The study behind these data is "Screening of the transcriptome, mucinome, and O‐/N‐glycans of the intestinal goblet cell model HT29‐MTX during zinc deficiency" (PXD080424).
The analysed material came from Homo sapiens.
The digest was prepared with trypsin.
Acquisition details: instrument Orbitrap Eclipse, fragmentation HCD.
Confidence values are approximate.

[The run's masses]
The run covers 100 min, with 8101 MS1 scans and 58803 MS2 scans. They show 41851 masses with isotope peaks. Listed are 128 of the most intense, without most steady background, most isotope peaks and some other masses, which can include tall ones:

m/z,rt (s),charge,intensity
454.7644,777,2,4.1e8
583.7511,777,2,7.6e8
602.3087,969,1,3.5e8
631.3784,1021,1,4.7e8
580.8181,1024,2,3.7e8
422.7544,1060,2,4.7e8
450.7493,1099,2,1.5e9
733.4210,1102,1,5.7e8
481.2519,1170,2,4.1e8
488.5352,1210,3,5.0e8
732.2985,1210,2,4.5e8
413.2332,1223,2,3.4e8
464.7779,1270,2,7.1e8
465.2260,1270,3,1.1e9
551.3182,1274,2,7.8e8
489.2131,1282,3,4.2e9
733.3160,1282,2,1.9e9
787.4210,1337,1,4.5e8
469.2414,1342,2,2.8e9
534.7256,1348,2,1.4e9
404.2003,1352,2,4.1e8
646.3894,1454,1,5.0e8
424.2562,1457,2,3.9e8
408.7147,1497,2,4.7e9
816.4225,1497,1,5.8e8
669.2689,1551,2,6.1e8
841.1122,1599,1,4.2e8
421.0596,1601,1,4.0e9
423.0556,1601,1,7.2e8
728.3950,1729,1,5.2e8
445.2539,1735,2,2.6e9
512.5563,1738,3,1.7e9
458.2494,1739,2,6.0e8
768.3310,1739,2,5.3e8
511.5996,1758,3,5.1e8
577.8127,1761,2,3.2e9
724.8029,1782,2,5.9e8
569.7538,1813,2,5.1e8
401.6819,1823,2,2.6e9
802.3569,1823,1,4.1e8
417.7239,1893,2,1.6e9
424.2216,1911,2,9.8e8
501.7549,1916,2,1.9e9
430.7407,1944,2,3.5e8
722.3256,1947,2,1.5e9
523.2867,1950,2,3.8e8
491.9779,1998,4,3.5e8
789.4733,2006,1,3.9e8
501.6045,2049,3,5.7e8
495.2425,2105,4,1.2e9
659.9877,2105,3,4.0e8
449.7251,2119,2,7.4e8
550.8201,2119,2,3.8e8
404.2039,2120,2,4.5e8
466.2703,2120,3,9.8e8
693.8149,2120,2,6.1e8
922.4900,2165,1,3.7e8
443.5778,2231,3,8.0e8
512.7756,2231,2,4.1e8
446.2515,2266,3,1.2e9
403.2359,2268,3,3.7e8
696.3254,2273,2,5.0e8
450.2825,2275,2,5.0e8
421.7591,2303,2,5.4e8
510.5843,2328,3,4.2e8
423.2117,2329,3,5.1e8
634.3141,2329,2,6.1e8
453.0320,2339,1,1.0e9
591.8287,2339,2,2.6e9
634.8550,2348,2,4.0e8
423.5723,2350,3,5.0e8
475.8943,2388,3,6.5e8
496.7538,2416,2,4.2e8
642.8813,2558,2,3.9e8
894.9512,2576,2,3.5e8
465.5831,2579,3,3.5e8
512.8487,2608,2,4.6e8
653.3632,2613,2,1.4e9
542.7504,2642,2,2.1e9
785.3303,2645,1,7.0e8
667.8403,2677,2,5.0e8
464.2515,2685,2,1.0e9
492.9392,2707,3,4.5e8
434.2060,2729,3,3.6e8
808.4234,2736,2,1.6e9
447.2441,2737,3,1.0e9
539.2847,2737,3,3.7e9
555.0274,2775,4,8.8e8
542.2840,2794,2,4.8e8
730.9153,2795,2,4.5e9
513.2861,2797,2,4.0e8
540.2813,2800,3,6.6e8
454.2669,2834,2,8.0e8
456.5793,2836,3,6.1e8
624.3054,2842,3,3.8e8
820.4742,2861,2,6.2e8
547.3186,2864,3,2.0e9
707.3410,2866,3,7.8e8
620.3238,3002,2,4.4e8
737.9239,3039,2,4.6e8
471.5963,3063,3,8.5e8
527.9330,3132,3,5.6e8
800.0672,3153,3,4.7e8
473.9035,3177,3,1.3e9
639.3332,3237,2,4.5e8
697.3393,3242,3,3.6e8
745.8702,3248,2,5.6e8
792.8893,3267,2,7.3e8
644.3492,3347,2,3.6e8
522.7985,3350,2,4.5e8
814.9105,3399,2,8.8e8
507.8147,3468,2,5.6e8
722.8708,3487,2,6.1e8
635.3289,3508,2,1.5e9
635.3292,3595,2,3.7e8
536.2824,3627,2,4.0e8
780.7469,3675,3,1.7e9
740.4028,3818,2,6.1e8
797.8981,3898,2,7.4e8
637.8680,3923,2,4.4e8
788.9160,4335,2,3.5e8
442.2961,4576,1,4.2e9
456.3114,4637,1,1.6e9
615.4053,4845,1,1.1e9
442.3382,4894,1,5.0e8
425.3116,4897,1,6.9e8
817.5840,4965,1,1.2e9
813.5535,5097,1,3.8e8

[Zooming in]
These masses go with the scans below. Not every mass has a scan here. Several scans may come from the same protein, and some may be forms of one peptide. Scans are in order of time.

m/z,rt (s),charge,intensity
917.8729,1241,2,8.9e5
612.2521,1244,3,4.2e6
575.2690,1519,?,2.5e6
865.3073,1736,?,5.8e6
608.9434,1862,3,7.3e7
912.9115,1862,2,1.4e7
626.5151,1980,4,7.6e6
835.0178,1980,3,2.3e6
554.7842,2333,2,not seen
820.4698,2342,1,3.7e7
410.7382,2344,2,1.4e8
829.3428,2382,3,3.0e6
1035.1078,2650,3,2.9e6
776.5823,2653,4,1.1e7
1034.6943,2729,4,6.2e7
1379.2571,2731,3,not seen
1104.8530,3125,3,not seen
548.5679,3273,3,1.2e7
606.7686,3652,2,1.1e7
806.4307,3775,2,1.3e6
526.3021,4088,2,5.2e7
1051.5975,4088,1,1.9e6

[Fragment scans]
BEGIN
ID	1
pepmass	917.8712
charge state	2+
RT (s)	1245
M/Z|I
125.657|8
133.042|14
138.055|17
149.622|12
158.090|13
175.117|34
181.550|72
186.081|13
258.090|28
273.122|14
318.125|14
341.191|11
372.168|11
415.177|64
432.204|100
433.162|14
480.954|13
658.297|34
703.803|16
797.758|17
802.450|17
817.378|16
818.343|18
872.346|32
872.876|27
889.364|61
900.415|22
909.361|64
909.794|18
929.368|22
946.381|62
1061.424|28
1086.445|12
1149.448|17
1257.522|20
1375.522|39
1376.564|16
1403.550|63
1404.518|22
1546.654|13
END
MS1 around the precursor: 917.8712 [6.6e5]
Candidate sequences:
1) SGQC(cam)QGRDQC(cam)PEPC(cam)R	0.99
Assignments:
- y(1), 175.117
- y(3), 432.204
- y(5), 658.297
- y(6), 818.343
- y(7), 946.381
- y(8), 1061.424
- b(3), 273.122
- b(8), 889.364
- b(12), 1403.550
- y(1)-NH3, 158.090
- y(2)-NH3, 318.125
- y(3)-NH3, 415.177
- y(7)-NH3, 929.368
- y(10)-NH3, 1257.522
- b(8)-NH3, 872.346
- precursor-NH3²⁺, 909.361
- int(C(cam)P), 258.090
- Imm-C(cam), 133.042

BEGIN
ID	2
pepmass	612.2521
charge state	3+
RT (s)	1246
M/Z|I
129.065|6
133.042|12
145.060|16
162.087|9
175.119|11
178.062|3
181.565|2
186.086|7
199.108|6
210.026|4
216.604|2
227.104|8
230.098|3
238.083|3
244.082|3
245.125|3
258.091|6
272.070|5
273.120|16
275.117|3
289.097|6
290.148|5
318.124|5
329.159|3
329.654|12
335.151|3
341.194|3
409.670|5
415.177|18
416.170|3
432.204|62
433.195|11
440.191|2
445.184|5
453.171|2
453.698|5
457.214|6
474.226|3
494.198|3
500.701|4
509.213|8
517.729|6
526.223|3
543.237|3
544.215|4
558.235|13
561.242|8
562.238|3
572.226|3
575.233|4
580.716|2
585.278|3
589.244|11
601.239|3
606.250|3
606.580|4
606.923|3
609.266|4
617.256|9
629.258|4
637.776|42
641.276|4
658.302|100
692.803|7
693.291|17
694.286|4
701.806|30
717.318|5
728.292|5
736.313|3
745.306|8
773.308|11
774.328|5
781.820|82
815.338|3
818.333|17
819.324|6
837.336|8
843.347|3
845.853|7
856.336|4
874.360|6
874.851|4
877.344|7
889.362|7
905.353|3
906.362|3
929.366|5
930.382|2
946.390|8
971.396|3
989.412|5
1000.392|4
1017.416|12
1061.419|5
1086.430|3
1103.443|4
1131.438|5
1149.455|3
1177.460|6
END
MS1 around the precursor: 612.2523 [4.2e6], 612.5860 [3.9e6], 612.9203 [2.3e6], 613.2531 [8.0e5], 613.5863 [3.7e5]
Same neutral mass as scan 1, at another charge and at about the same time. Shared peaks include scan 1's b(3), b(8), y(1), y(3), y(5), y(6), y(7) and y(8).
Candidate sequences:
1) SGQC(cam)QGRDQC(cam)PEPC(cam)R	0.99
Assignments:
- y(1), 175.119
- y(2), 335.151
- y(3), 432.204
- y(3)²⁺, 216.604
- y(4), 561.242
- y(5), 658.302
- y(5)²⁺, 329.654
- y(6), 818.333
- y(6)²⁺, 409.670
- y(7), 946.390
- y(8), 1061.419
- y(9)²⁺, 609.266
- y(10)²⁺, 637.776
- y(11)²⁺, 701.806
- y(12)²⁺, 781.820
- y(13)²⁺, 845.853
- y(14)²⁺, 874.360
- b(2), 145.060
- b(3), 273.120
- b(7), 774.328
- b(8), 889.362
- b(8)²⁺, 445.184
- b(9), 1017.416
- b(9)²⁺, 509.213
- b(10), 1177.460
- y(2)-NH3, 318.124
- y(3)-NH3, 415.177
- y(4)-H2O, 543.237
- y(4)-NH3, 544.215
- y(5)-NH3, 641.276
- y(7)-NH3, 929.366
- y(10)-NH3²⁺, 629.258
- y(11)-H2O²⁺, 692.803
- y(11)-NH3²⁺, 693.291
- y(12)-NH3²⁺, 773.308
- y(13)-NH3²⁺, 837.336
- b(9)-NH3, 1000.392
- b(9)-NH3²⁺, 500.701
- b(10)-NH3²⁺, 580.716
- a(3), 245.125
- a(10), 1149.455
- precursor-H2O³⁺, 606.250
- precursor-NH3³⁺, 606.580
- int(GQ), 186.086
- int(PE-CO), 199.108
- int(PE), 227.104
- int(C(cam)P-CO), 230.098
- int(C(cam)P), 258.091
- int(QC(cam)), 289.097
- int(GRD), 329.159
- int(QGRD), 457.214
- Imm-C(cam), 133.042

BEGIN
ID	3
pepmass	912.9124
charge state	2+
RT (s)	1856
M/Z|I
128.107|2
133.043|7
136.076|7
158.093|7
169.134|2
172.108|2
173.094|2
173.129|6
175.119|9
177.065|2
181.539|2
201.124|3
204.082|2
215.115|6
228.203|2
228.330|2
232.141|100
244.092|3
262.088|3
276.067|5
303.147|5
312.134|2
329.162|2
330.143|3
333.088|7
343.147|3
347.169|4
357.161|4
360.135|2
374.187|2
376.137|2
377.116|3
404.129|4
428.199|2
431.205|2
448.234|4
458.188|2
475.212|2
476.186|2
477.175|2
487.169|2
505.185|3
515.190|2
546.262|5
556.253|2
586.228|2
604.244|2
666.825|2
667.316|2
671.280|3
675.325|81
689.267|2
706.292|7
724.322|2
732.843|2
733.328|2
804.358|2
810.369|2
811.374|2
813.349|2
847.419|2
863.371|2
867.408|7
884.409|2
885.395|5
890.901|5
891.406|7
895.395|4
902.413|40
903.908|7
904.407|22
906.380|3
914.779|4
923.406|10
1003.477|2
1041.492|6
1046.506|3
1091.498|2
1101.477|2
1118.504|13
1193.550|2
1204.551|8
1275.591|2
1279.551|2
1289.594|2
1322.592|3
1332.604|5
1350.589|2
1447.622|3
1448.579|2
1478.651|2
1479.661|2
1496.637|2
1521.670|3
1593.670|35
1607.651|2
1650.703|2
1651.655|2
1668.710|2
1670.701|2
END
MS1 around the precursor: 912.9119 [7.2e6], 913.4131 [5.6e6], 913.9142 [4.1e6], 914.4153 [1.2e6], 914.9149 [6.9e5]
Candidate sequences:
1) VTC(cam)DGAYRPVC(cam)AQDGR	0.99
Assignments:
- y(1), 175.119
- y(2), 232.141
- y(3), 347.169
- y(5), 546.262
- y(6), 706.292
- y(8), 902.413
- y(12)²⁺, 675.325
- y(13)²⁺, 732.843
- y(15)²⁺, 863.371
- b(2), 201.124
- b(4), 476.186
- b(6), 604.244
- b(8), 923.406
- b(11), 1279.551
- b(12), 1350.589
- b(13), 1478.651
- b(14), 1593.670
- b(15), 1650.703
- y(1)-NH3, 158.093
- y(2)-NH3, 215.115
- y(3)-H2O, 329.162
- y(3)-NH3, 330.143
- y(6)-NH3, 689.267
- y(8)-H2O, 884.409
- y(8)-NH3, 885.395
- y(9)-NH3, 1041.492
- y(10)-NH3, 1204.551
- y(11)-NH3, 1275.591
- y(13)-NH3, 1447.622
- y(13)-NH3²⁺, 724.322
- y(14)-NH3, 1607.651
- b(3)-H2O, 343.147
- b(5)-H2O, 515.190
- b(6)-H2O, 586.228
- b(8)-NH3, 906.380
- b(12)-H2O, 1332.604
- a(2), 173.129
- a(12), 1322.592
- precursor-H2O²⁺, 903.908
- precursor-NH3²⁺, 904.407
- int(QD), 244.092
- int(TC(cam)), 262.088
- int(C(cam)D), 276.067
- int(C(cam)DG), 333.088
- int(PVC(cam)), 357.161
- int(C(cam)AQ), 360.135
- int(TC(cam)D), 377.116
- int(PVC(cam)A), 428.199
- int(GAYR), 448.234
- int(PVC(cam)AQ), 556.253
- int(PVC(cam)AQD), 671.280
- Imm-C(cam), 133.043
- Imm-Y, 136.076
- b(13) M+1, 1479.661

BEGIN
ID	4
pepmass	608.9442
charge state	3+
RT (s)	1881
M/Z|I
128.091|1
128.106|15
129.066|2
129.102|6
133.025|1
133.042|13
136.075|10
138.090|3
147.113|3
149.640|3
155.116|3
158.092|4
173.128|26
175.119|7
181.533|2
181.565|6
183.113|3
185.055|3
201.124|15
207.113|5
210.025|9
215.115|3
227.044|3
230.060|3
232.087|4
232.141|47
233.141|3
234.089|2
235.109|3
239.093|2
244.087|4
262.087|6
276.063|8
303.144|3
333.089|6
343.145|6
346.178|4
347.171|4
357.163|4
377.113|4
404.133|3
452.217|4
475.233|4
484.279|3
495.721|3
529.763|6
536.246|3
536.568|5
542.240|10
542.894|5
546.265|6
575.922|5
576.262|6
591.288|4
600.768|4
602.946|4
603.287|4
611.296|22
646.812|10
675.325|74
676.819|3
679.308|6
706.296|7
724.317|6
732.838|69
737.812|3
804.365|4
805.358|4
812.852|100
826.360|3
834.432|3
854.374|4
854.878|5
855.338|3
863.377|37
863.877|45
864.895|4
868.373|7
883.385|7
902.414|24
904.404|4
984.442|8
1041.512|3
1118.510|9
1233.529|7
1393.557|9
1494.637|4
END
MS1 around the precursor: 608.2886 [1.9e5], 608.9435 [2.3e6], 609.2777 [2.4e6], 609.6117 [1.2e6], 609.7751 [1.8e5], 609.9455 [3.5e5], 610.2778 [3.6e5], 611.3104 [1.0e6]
The same neutral mass as scan 3, at another charge and at about the same time. Shared peaks include scan 3's y(2), y(3), y(5), y(6), y(8), y(12)²⁺, y(13)²⁺ and y(15)²⁺.
Candidate sequences:
1) VTC(cam)DGAYRPVC(cam)AQDGR	0.99
Assignments:
- y(1), 175.119
- y(2), 232.141
- y(3), 347.171
- y(5), 546.265
- y(6), 706.296
- y(7), 805.358
- y(8), 902.414
- y(9)²⁺, 529.763
- y(10)²⁺, 611.296
- y(11)²⁺, 646.812
- y(12)²⁺, 675.325
- y(13)²⁺, 732.838
- y(14)²⁺, 812.852
- y(14)³⁺, 542.240
- y(15)²⁺, 863.377
- y(15)³⁺, 575.922
- b(2), 201.124
- y(1)-NH3, 158.092
- y(2)-NH3, 215.115
- y(13)-NH3²⁺, 724.317
- y(15)-H2O²⁺, 854.374
- b(2)-H2O, 183.113
- b(3)-H2O, 343.145
- a(2), 173.128
- precursor-H2O³⁺, 602.946
- int(GA), 129.066
- int(AY-CO), 207.113
- int(AY), 235.109
- int(TC(cam)), 262.087
- int(C(cam)D), 276.063
- int(C(cam)DG), 333.089
- int(TC(cam)D), 377.113
- Imm-C(cam), 133.042
- Imm-Y, 136.075
- y(15)³⁺ M+1, 576.262
- y(15)-H2O²⁺ M+1, 854.878
- y(15)²⁺ M+1, 863.877

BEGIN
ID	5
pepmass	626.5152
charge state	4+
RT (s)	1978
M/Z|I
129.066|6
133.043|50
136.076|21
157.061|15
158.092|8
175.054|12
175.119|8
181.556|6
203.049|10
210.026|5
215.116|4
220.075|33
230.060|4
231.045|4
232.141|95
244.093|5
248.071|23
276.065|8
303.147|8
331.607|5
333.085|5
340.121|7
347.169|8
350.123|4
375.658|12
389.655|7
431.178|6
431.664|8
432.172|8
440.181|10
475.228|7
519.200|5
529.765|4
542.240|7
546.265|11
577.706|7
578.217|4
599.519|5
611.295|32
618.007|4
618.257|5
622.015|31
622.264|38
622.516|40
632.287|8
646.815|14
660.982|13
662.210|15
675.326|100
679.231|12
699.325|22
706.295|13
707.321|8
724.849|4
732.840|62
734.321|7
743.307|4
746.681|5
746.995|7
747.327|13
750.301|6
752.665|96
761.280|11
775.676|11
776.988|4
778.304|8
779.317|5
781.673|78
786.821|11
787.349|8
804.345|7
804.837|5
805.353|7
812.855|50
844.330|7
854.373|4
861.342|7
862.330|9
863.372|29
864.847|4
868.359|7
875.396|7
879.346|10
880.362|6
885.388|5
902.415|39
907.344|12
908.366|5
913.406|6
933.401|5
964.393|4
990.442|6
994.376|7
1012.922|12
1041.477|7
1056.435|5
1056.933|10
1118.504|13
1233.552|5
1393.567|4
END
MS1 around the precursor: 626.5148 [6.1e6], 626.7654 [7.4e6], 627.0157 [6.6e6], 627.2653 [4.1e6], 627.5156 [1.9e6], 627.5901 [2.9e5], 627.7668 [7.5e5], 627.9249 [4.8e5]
Relative to scan 4, the neutral mass is about 678.22 Da heavier. Shared peaks include scan 4's y(9)²⁺, y(10)²⁺, y(11)²⁺, y(12)²⁺, y(13)²⁺, y(14)²⁺, y(14)³⁺ and y(15)²⁺. Shifted by that mass: that scan's b(2) to 879.346 (b(7) here).
Candidate sequences:
1) C(cam)SC(cam)DRVTC(cam)DGAYRPVC(cam)AQDGR	0.99
Assignments:
- y(1), 175.119
- y(2), 232.141
- y(3), 347.169
- y(4), 475.228
- y(5), 546.265
- y(6), 706.295
- y(8), 902.415
- y(9)²⁺, 529.765
- y(10)²⁺, 611.295
- y(11)²⁺, 646.815
- y(12)²⁺, 675.326
- y(13)²⁺, 732.840
- y(14)²⁺, 812.855
- y(14)³⁺, 542.240
- y(15)²⁺, 863.372
- y(17)³⁺, 660.982
- y(18)³⁺, 699.325
- y(19)³⁺, 752.665
- y(20)³⁺, 781.673
- b(2), 248.071
- b(5), 679.231
- b(5)²⁺, 340.121
- b(6), 778.304
- b(6)²⁺, 389.655
- b(7), 879.346
- b(7)²⁺, 440.181
- b(9)²⁺, 577.706
- b(20)³⁺, 776.988
- y(1)-NH3, 158.092
- y(2)-NH3, 215.116
- y(7)-H2O, 787.349
- y(8)-NH3, 885.388
- y(14)-NH3²⁺, 804.345
- y(15)-H2O²⁺, 854.373
- b(2)-H2O, 230.060
- b(5)-NH3, 662.210
- b(5)-NH3²⁺, 331.607
- b(6)-NH3, 761.280
- b(7)-H2O, 861.342
- b(7)-NH3, 862.330
- b(7)-H2O²⁺, 431.178
- b(7)-NH3²⁺, 431.664
- a(1), 133.043
- a(2), 220.075
- a(6), 750.301
- precursor-H2O⁴⁺, 622.015
- precursor-NH3⁴⁺, 622.264
- int(GA), 129.066
- int(QD), 244.093
- int(C(cam)D), 276.065
- int(C(cam)DG), 333.085
- int(SC(cam)DR), 519.200
- Imm-Y, 136.076
- precursor-NH3⁴⁺ M+1, 622.516

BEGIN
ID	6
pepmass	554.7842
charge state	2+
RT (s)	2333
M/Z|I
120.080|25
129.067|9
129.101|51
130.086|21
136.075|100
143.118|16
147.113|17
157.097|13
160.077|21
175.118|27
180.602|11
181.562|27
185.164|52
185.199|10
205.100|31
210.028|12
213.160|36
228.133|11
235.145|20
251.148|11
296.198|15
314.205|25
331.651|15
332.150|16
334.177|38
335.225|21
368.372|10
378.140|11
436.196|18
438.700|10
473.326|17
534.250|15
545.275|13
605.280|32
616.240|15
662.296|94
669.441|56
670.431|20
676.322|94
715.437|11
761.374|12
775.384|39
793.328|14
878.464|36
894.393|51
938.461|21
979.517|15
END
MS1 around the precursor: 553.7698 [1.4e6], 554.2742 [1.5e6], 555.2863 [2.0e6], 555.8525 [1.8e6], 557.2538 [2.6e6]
Candidate sequences:
1) GLYVAAQGACR	0.99
Assignments:
- y(1), 175.118
- y(5), 534.250
- y(6), 605.280
- y(7), 676.322
- y(8), 775.384
- y(9), 938.461
- b(3), 334.177
- a(2), 143.118
- Imm-Y, 136.075

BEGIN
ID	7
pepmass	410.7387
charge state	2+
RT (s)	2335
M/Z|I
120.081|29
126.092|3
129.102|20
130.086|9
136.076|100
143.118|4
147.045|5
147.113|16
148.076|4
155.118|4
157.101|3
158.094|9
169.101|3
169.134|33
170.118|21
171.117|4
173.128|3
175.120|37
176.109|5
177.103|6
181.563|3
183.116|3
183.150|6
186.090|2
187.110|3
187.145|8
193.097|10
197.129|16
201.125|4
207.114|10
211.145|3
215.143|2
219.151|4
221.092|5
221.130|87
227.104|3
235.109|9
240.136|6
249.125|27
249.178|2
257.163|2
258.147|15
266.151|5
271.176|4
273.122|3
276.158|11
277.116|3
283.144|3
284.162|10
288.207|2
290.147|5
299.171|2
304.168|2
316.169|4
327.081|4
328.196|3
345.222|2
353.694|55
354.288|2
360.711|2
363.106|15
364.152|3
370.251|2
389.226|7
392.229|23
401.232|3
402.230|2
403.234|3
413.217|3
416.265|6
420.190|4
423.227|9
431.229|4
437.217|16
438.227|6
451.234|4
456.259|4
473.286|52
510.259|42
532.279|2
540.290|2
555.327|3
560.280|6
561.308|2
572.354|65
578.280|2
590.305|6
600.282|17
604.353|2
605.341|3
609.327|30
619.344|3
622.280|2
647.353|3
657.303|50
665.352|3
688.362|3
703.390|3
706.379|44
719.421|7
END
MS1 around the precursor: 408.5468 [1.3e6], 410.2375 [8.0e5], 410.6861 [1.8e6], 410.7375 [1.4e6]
Candidate sequences:
1) TFVGAGLR	0.99
Assignments:
- y(1), 175.120
- y(2), 288.207
- y(3), 345.222
- y(4), 416.265
- y(5), 473.286
- y(6), 572.354
- y(7), 719.421
- b(2), 249.125
- y(1)-NH3, 158.094
- y(2)-NH3, 271.176
- y(3)-NH3, 328.196
- y(5)-NH3, 456.259
- y(6)-NH3, 555.327
- a(2), 221.130
- precursor-NH3²⁺, 402.230
- int(GAG), 186.090
- int(GAGL), 299.171
- int(FVG), 304.168
- Imm-F, 120.081

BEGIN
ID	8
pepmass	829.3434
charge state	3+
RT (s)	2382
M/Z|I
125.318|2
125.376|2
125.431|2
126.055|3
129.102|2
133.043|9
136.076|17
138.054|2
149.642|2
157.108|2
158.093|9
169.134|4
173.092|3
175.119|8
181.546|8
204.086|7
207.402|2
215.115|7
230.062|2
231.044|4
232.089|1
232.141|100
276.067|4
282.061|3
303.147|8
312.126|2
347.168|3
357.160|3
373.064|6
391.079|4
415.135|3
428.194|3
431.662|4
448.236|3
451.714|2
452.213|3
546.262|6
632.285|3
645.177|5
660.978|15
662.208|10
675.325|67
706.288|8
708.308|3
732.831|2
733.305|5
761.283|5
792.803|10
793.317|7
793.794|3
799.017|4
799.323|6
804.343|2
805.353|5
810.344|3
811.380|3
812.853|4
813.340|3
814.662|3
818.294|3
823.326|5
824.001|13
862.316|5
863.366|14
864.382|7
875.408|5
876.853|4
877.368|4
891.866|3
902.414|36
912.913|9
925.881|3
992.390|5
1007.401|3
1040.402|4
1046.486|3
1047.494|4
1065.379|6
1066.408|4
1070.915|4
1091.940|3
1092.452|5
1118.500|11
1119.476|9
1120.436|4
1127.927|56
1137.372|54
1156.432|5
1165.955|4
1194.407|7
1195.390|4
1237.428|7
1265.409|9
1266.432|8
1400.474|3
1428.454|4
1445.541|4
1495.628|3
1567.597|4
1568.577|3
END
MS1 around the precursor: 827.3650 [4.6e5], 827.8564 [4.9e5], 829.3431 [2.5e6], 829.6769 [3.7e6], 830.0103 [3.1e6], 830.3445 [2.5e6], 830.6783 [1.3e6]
Compared with scan 5, the neutral mass is about 17.02 Da lighter. Recurring here: scan 5's y(3), y(5), y(6), y(8), y(12)²⁺, y(13)²⁺, y(14)²⁺ and y(15)²⁺. Shifted by that mass, divided by the ion's charge: that scan's b(2) to 231.044, b(5) to 662.208, b(6) to 761.283, b(7) to 862.316, b(7)²⁺ to 431.662.
Candidate sequences:
1) C(pyrocam)SC(cam)DRVTC(cam)DGAYRPVC(cam)AQDGR	0.75
Assignments:
- y(1), 175.119
- y(2), 232.141
- y(3), 347.168
- y(5), 546.262
- y(6), 706.288
- y(7), 805.353
- y(8), 902.414
- y(8)²⁺, 451.714
- y(12)²⁺, 675.325
- y(13)²⁺, 732.831
- y(14)²⁺, 812.853
- y(15)²⁺, 863.366
- y(16)²⁺, 912.913
- b(2), 231.044
- b(3), 391.079
- b(5), 662.208
- b(6), 761.283
- b(7), 862.316
- b(7)²⁺, 431.662
- b(9), 1137.372
- b(10), 1194.407
- b(13)²⁺, 792.803
- b(19)²⁺, 1127.927
- b(20)²⁺, 1156.432
- y(1)-H2O, 157.108
- y(1)-NH3, 158.093
- y(2)-NH3, 215.115
- y(14)-NH3²⁺, 804.343
- y(19)-H2O²⁺, 1119.476
- b(3)-H2O, 373.064
- b(5)-NH3, 645.177
- b(13)-NH3, 1567.597
- precursor-H2O³⁺, 823.326
- int(C(cam)D), 276.067
- int(PVC(cam)), 357.160
- int(PVC(cam)A), 428.194
- Imm-C(cam), 133.043
- Imm-Y, 136.076

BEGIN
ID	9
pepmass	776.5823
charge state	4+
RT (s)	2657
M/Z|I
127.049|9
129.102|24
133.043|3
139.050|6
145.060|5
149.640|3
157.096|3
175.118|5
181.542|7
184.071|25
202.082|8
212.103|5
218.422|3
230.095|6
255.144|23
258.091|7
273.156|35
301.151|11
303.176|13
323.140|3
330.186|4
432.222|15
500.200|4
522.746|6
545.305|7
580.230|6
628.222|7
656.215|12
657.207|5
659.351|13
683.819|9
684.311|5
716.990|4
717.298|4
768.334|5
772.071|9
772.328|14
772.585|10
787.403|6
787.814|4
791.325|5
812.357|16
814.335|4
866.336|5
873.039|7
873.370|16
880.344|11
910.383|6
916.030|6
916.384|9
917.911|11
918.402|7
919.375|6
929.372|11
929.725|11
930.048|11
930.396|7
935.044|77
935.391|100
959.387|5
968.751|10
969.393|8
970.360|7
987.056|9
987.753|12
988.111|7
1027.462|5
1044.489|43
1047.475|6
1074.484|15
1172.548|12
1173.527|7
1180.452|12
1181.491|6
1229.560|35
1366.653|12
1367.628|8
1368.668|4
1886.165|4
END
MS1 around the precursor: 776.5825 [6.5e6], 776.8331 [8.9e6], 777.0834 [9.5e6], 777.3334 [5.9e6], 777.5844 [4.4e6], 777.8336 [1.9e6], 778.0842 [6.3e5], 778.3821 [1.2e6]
Candidate sequences:
1) SGVGEC(cam)GDHPC(cam)LPNPC(cam)HGGAPC(cam)QNLEAGR	0.98
Assignments:
- y(1), 175.118
- y(3), 303.176
- y(4), 432.222
- y(5), 545.305
- y(5)²⁺, 273.156
- y(6), 659.351
- y(7), 787.403
- y(9), 1044.489
- y(9)²⁺, 522.746
- y(11), 1172.548
- y(12), 1229.560
- y(13), 1366.653
- y(13)²⁺, 683.819
- y(15)²⁺, 812.357
- y(17)²⁺, 917.911
- y(25)³⁺, 935.044
- b(2), 145.060
- b(4), 301.151
- y(8)-NH3, 930.396
- y(9)-NH3, 1027.462
- b(2)-H2O, 127.049
- b(17)-NH3²⁺, 929.372
- precursor-H2O⁴⁺, 772.071
- precursor-NH3⁴⁺, 772.328
- int(GV-CO), 129.102
- int(GV), 157.096
- int(PN), 212.103
- int(PC(cam)-CO), 230.095
- int(PC(cam)), 258.091
- int(PC(cam)HGGA), 580.230
- Imm-C(cam), 133.043
- precursor-NH3⁴⁺ M+1, 772.585

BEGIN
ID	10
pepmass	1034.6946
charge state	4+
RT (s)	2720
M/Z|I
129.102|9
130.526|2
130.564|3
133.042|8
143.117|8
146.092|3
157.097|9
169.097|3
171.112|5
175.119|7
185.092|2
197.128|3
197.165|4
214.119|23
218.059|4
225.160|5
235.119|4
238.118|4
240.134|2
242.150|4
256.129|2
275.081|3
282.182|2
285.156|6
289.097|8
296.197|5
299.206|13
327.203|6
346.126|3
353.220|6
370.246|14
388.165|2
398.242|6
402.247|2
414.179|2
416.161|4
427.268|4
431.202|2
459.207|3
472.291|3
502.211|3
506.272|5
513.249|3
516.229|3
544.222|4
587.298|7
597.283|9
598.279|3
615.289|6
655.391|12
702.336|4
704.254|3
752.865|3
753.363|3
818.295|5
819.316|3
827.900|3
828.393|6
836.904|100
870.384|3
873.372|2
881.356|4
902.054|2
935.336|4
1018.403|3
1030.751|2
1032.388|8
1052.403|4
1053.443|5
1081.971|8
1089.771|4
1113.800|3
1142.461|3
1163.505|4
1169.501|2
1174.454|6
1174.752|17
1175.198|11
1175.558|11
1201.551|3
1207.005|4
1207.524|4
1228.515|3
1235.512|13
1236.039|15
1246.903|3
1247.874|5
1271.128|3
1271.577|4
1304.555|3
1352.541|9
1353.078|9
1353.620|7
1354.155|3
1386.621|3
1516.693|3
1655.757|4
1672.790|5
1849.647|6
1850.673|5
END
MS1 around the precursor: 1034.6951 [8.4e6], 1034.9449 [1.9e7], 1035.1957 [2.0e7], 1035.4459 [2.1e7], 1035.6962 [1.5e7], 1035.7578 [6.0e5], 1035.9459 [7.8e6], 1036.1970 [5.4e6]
Candidate sequences:
1) GVGLAGC(cam)PSAC(cam)QC(cam)NPHGSYGGTC(cam)DPATGQC(cam)SC(cam)RPGVGGLR	0.90
Assignments:
- y(1), 175.119
- y(4), 402.247
- y(7), 655.391
- y(13)²⁺, 702.336
- y(14)²⁺, 752.865
- y(16), 1672.790
- y(16)²⁺, 836.904
- y(21)²⁺, 1081.971
- y(22)²⁺, 1163.505
- y(23)²⁺, 1207.005
- y(24)²⁺, 1235.512
- y(26)³⁺, 902.054
- b(2), 157.097
- b(3), 214.119
- b(4), 327.203
- b(5), 398.242
- b(7), 615.289
- y(11)-NH3, 1201.551
- y(13)-NH3, 1386.621
- y(16)-NH3, 1655.757
- y(16)-H2O²⁺, 827.900
- y(16)-NH3²⁺, 828.393
- b(7)-H2O, 597.283
- a(2), 129.102
- a(4), 299.206
- a(5), 370.246
- a(7), 587.298
- int(GL-CO), 143.117
- int(PA), 169.097
- int(GL), 171.112
- int(PS), 185.092
- int(GC(cam)), 218.059
- int(PH), 235.119
- int(PSA-H2O), 238.118
- int(GLA), 242.150
- int(PSA), 256.129
- int(C(cam)N), 275.081
- int(C(cam)Q), 289.097
- int(C(cam)PSA), 416.161
- Imm-C(cam), 133.042
- y(14)²⁺ M+1, 753.363

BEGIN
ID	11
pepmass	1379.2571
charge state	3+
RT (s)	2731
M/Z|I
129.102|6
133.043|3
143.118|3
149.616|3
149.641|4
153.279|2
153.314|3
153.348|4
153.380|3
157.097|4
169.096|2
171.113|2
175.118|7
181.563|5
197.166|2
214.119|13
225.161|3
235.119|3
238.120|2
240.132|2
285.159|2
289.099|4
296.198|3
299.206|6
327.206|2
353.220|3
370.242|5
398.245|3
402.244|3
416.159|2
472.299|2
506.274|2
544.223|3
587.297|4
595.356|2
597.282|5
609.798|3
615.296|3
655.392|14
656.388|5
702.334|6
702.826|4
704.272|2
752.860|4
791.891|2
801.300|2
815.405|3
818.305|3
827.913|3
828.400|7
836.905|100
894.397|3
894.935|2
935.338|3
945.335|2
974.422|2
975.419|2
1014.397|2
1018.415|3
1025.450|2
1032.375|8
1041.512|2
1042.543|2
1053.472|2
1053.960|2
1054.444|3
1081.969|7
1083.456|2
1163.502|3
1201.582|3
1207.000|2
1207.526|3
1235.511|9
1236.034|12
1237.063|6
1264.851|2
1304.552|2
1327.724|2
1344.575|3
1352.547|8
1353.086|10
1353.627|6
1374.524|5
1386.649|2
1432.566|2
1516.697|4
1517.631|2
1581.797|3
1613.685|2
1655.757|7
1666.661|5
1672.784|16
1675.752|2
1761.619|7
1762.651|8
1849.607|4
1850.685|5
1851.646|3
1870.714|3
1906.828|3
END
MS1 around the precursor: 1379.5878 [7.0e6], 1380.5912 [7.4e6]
Same neutral mass as scan 10, in a different charge state and at about the same time. Recurring here: scan 10's y(4), y(7), y(13)²⁺, y(14)²⁺, y(16), y(16)²⁺, y(21)²⁺ and y(22)²⁺.
Candidate sequences:
1) GVGLAGC(cam)PSAC(cam)QC(cam)NPHGSYGGTC(cam)DPATGQC(cam)SC(cam)RPGVGGLR	0.90
Assignments:
- y(1), 175.118
- y(4), 402.244
- y(7), 655.392
- y(11)²⁺, 609.798
- y(13)²⁺, 702.334
- y(14)²⁺, 752.860
- y(16), 1672.784
- y(16)²⁺, 836.905
- y(18)²⁺, 974.422
- y(20)²⁺, 1053.472
- y(21)²⁺, 1081.969
- y(22)²⁺, 1163.502
- b(2), 157.097
- b(3), 214.119
- b(4), 327.206
- b(5), 398.245
- b(7), 615.296
- b(14), 1432.566
- b(16), 1666.661
- y(10)-NH3, 1041.512
- y(13)-NH3, 1386.649
- y(16)-NH3, 1655.757
- y(16)-H2O²⁺, 827.913
- y(16)-NH3²⁺, 828.400
- b(7)-H2O, 597.282
- a(2), 129.102
- a(4), 299.206
- a(5), 370.242
- a(7), 587.297
- int(GL-CO), 143.118
- int(PA), 169.096
- int(GL), 171.113
- int(PH), 235.119
- int(C(cam)PSA), 416.159
- Imm-C(cam), 133.043

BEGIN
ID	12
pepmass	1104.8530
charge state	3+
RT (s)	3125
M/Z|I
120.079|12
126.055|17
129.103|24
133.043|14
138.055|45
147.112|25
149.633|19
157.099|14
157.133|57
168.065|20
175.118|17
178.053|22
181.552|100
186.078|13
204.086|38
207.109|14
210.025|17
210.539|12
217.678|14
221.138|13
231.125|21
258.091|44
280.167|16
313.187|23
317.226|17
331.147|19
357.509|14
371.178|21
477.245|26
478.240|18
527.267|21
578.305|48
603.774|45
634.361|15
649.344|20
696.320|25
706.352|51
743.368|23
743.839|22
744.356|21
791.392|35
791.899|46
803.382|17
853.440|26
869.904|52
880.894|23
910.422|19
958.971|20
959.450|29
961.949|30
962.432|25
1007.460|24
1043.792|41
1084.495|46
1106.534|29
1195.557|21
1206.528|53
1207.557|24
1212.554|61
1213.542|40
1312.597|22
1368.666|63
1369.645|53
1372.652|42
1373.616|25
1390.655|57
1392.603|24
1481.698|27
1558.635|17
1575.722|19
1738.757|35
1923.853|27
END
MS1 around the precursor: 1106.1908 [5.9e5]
Candidate sequences:
1) AIPSKHQGPC(cam)DQAPSPC(cam)LGVQC(cam)AFGATC(cam)AVK	0.90
Assignments:
- y(1), 147.112
- y(4), 477.245
- y(5), 578.305
- y(6), 649.344
- y(7), 706.352
- y(8), 853.440
- y(10), 1084.495
- y(11), 1212.554
- y(13), 1368.666
- y(14), 1481.698
- y(16)²⁺, 869.904
- y(18)²⁺, 961.949
- b(6), 634.361
- b(13), 1390.655
- b(14)²⁺, 744.356
- y(1)-H2O, 129.103
- b(13)-H2O, 1372.652
- b(13)-NH3, 1373.616
- b(21)-NH3²⁺, 1106.534
- a(2), 157.133
- int(PSK), 313.187
- int(PC(cam)LGV), 527.267
- Imm-F, 120.079
- Imm-C(cam), 133.043

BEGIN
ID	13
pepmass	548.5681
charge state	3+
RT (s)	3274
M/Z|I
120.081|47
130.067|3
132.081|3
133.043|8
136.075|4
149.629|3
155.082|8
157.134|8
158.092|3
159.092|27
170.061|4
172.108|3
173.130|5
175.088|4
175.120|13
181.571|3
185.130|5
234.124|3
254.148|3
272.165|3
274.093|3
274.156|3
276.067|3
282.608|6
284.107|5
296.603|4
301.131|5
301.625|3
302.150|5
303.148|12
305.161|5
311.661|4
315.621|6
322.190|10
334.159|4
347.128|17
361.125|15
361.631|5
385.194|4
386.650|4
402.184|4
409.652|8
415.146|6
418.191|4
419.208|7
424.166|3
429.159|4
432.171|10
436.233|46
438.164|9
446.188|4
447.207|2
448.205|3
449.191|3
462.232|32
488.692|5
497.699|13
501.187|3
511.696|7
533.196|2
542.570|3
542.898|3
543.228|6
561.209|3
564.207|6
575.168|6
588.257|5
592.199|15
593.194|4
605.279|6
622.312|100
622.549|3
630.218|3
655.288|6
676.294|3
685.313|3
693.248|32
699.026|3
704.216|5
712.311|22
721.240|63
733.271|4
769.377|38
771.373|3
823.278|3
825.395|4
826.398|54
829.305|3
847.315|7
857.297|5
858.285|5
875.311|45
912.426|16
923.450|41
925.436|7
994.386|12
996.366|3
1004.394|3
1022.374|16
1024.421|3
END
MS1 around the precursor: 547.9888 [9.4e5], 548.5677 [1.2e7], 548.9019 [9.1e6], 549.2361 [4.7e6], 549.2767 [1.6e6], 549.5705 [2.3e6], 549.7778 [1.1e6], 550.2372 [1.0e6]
Candidate sequences:
1) C(cam)DRC(cam)EPGFWNFR	0.99
Assignments:
- y(1), 175.120
- y(2), 322.190
- y(3), 436.233
- y(4), 622.312
- y(4)²⁺, 311.661
- y(5), 769.377
- y(5)²⁺, 385.194
- y(6), 826.398
- y(7), 923.450
- y(7)²⁺, 462.232
- b(2), 276.067
- b(3), 432.171
- b(4), 592.199
- b(4)²⁺, 296.603
- b(5), 721.240
- b(5)²⁺, 361.125
- b(6)²⁺, 409.652
- b(7), 875.311
- b(7)²⁺, 438.164
- b(8), 1022.374
- b(8)²⁺, 511.696
- y(1)-NH3, 158.092
- y(2)-NH3, 305.161
- y(3)-NH3, 419.208
- y(4)-NH3, 605.279
- y(4)-NH3²⁺, 303.148
- b(3)-NH3, 415.146
- b(4)-NH3, 575.168
- b(5)-NH3, 704.216
- b(7)-H2O, 857.297
- b(7)-NH3, 858.285
- b(7)-H2O²⁺, 429.159
- a(1), 133.043
- a(4), 564.207
- a(5), 693.248
- a(8), 994.386
- precursor-H2O³⁺, 542.570
- precursor-NH3³⁺, 542.898
- int(PG), 155.082
- int(WN), 301.131
- int(PGF), 302.150
- int(FW), 334.159
- int(DRC(cam)E), 561.209
- Imm-F, 120.081
- Imm-W, 159.092
- precursor-NH3³⁺ M+1, 543.228

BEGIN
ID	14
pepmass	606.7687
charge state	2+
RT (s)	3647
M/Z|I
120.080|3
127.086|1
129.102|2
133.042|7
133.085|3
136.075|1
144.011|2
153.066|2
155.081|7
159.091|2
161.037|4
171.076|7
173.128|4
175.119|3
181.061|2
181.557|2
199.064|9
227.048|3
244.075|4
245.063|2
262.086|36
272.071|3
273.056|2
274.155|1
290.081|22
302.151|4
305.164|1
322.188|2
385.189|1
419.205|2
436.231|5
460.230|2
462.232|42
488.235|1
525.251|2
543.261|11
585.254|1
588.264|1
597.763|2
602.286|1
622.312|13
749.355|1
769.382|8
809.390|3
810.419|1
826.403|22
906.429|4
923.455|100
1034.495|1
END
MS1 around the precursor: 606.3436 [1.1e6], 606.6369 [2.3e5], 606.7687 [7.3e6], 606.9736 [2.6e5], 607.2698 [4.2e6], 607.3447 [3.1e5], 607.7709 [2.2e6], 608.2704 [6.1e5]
Compared with scan 13, this peptide measures about 431.16 Da lighter. Shared peaks include scan 13's y(2), y(3), y(4), y(5), y(5)²⁺, y(6), y(7) and y(7)²⁺. Shifted by that mass: scan 13's b(5) to 290.081 (b(2) here).
Candidate sequences:
1) C(cam)EPGFWNFR	0.99
Assignments:
- y(1), 175.119
- y(2), 322.188
- y(3), 436.231
- y(4), 622.312
- y(5), 769.382
- y(5)²⁺, 385.189
- y(6), 826.403
- y(7), 923.455
- y(7)²⁺, 462.232
- b(2), 290.081
- y(2)-NH3, 305.164
- y(3)-NH3, 419.205
- y(7)-NH3, 906.429
- y(8)-H2O, 1034.495
- b(2)-H2O, 272.071
- a(1), 133.042
- a(2), 262.086
- precursor-H2O²⁺, 597.763
- int(PG-CO), 127.086
- int(PG), 155.081
- int(PGF), 302.151
- Imm-F, 120.080
- Imm-W, 159.091

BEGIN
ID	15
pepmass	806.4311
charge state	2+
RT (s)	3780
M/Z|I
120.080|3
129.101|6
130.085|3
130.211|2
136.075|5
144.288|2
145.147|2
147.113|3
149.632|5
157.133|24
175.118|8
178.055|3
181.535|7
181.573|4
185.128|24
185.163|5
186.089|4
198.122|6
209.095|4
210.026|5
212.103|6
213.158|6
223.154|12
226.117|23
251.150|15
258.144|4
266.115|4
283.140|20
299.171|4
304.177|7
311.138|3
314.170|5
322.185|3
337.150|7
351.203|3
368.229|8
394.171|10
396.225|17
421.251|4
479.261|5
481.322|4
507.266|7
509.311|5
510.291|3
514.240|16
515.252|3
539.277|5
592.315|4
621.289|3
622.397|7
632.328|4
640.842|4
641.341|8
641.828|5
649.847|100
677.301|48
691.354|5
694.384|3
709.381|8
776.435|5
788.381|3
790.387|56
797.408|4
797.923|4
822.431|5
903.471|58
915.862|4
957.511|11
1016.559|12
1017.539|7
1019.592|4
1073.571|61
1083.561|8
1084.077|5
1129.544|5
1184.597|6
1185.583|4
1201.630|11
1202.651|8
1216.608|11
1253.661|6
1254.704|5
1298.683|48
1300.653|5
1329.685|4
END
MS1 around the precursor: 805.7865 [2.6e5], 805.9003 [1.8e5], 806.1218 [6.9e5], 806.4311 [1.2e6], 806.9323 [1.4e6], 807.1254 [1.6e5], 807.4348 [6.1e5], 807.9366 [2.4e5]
Candidate sequences:
1) ALEPQGLLLYN(-nh3)GNAR	0.35
2) ALEPQGLLLYNGN(-nh3)AR	0.35
Assignments (top candidate):
- y(1), 175.118
- y(5), 514.240
- y(6), 677.301
- y(7), 790.387
- y(8), 903.471
- y(9), 1016.559
- y(10), 1073.571
- y(11), 1201.630
- y(12), 1298.683
- y(12)²⁺, 649.847
- b(2), 185.128
- b(3), 314.170
- b(5), 539.277
- b(7), 709.381
- y(11)-NH3, 1184.597
- y(12)-NH3²⁺, 641.341
- a(2), 157.133
- precursor-H2O²⁺, 797.408
- precursor-NH3²⁺, 797.923
- int(QG), 186.089
- int(PQ-CO), 198.122
- int(PQ), 226.117
- int(PQG), 283.140
- int(QGL), 299.171
- int(PQGL), 396.225
- int(PQGLL), 509.311
- Imm-Y, 136.075

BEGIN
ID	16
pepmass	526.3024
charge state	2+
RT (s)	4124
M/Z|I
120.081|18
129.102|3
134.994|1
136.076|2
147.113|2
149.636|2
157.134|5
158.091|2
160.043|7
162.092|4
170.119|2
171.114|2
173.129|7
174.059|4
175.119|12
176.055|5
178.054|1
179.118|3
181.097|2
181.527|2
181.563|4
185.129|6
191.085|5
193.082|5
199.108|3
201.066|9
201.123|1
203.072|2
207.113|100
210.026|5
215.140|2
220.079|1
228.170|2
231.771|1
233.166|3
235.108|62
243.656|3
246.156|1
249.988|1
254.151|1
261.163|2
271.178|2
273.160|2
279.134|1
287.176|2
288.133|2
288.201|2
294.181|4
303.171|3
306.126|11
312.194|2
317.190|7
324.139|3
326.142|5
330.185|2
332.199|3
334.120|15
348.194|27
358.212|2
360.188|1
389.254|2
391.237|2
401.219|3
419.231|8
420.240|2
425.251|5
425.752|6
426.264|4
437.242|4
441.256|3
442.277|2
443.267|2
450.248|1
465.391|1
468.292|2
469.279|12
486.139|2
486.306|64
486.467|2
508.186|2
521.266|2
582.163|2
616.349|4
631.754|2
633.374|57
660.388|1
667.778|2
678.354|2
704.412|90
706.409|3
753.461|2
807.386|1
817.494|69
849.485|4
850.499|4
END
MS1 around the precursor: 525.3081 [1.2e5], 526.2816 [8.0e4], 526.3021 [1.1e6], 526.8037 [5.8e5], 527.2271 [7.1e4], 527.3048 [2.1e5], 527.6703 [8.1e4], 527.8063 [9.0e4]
Candidate sequences:
1) SFLAFPTLR	0.99
Assignments:
- y(1), 175.119
- y(2), 288.201
- y(3), 389.254
- y(4), 486.306
- y(4)²⁺, 243.656
- y(5), 633.374
- y(5)²⁺, 317.190
- y(6), 704.412
- y(7), 817.494
- b(2), 235.108
- b(3), 348.194
- b(4), 419.231
- y(1)-NH3, 158.091
- y(2)-NH3, 271.178
- y(4)-H2O, 468.292
- y(4)-NH3, 469.279
- y(5)-NH3, 616.349
- b(3)-H2O, 330.185
- b(4)-H2O, 401.219
- a(2), 207.113
- a(4), 391.237
- int(LA-CO), 157.134
- int(PT-CO), 171.114
- int(PT-H2O), 181.097
- int(LA), 185.129
- int(PT), 199.108
- int(TL), 215.140
- int(PTL-H2O), 294.181
- int(PTL), 312.194
- int(FLA), 332.199
- Imm-F, 120.081

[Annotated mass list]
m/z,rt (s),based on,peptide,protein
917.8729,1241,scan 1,SGQC(cam)QGRDQC(cam)PEPC(cam)R,AGRN
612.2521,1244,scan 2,SGQC(cam)QGRDQC(cam)PEPC(cam)R,AGRN
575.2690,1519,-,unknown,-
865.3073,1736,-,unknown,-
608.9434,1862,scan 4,VTC(cam)DGAYRPVC(cam)AQDGR,AGRN
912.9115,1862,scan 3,VTC(cam)DGAYRPVC(cam)AQDGR,AGRN
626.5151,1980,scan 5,C(cam)SC(cam)DRVTC(cam)DGAYRPVC(cam)AQDGR,AGRN
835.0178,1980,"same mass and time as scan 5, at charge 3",C(cam)SC(cam)DRVTC(cam)DGAYRPVC(cam)AQDGR,AGRN
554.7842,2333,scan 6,GLYVAAQGACR,AGRN
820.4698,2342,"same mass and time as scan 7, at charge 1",TFVGAGLR,AGRN
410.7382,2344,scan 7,TFVGAGLR,AGRN
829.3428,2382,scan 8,C(pyrocam)SC(cam)DRVTC(cam)DGAYRPVC(cam)AQDGR (uncertain),"AGRN, if the peptide is right"
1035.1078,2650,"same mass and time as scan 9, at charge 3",SGVGEC(cam)GDHPC(cam)LPNPC(cam)HGGAPC(cam)QNLEAGR,AGRN
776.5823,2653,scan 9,SGVGEC(cam)GDHPC(cam)LPNPC(cam)HGGAPC(cam)QNLEAGR,AGRN
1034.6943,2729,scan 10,GVGLAGC(cam)PSAC(cam)QC(cam)NPHGSYGGTC(cam)DPATGQC(cam)SC(cam)RPGVGGLR,AGRN
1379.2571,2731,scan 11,GVGLAGC(cam)PSAC(cam)QC(cam)NPHGSYGGTC(cam)DPATGQC(cam)SC(cam)RPGVGGLR,AGRN
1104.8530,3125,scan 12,AIPSKHQGPC(cam)DQAPSPC(cam)LGVQC(cam)AFGATC(cam)AVK,AGRN
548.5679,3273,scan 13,C(cam)DRC(cam)EPGFWNFR,AGRN
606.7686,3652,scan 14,C(cam)EPGFWNFR,AGRN
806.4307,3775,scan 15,ALEPQGLLLYN(-nh3)GNAR (only a guess),"AGRN, if the peptide is right"
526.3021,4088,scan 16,SFLAFPTLR,AGRN
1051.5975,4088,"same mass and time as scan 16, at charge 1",SFLAFPTLR,AGRN

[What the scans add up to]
- Scans 1, 2, 3, 4, 5, 6, 7, 9, 10, 11, 12, 13, 14 and 16: 11 peptides of Agrin (AGRN, O00468). These scans cover residues 386-400, 414-434, 452-482, 741-751, 783-834, 1381-1389, 1510-1517 and 1543-1571 of its 2068 residues. Scans 8 and 15 may belong here too.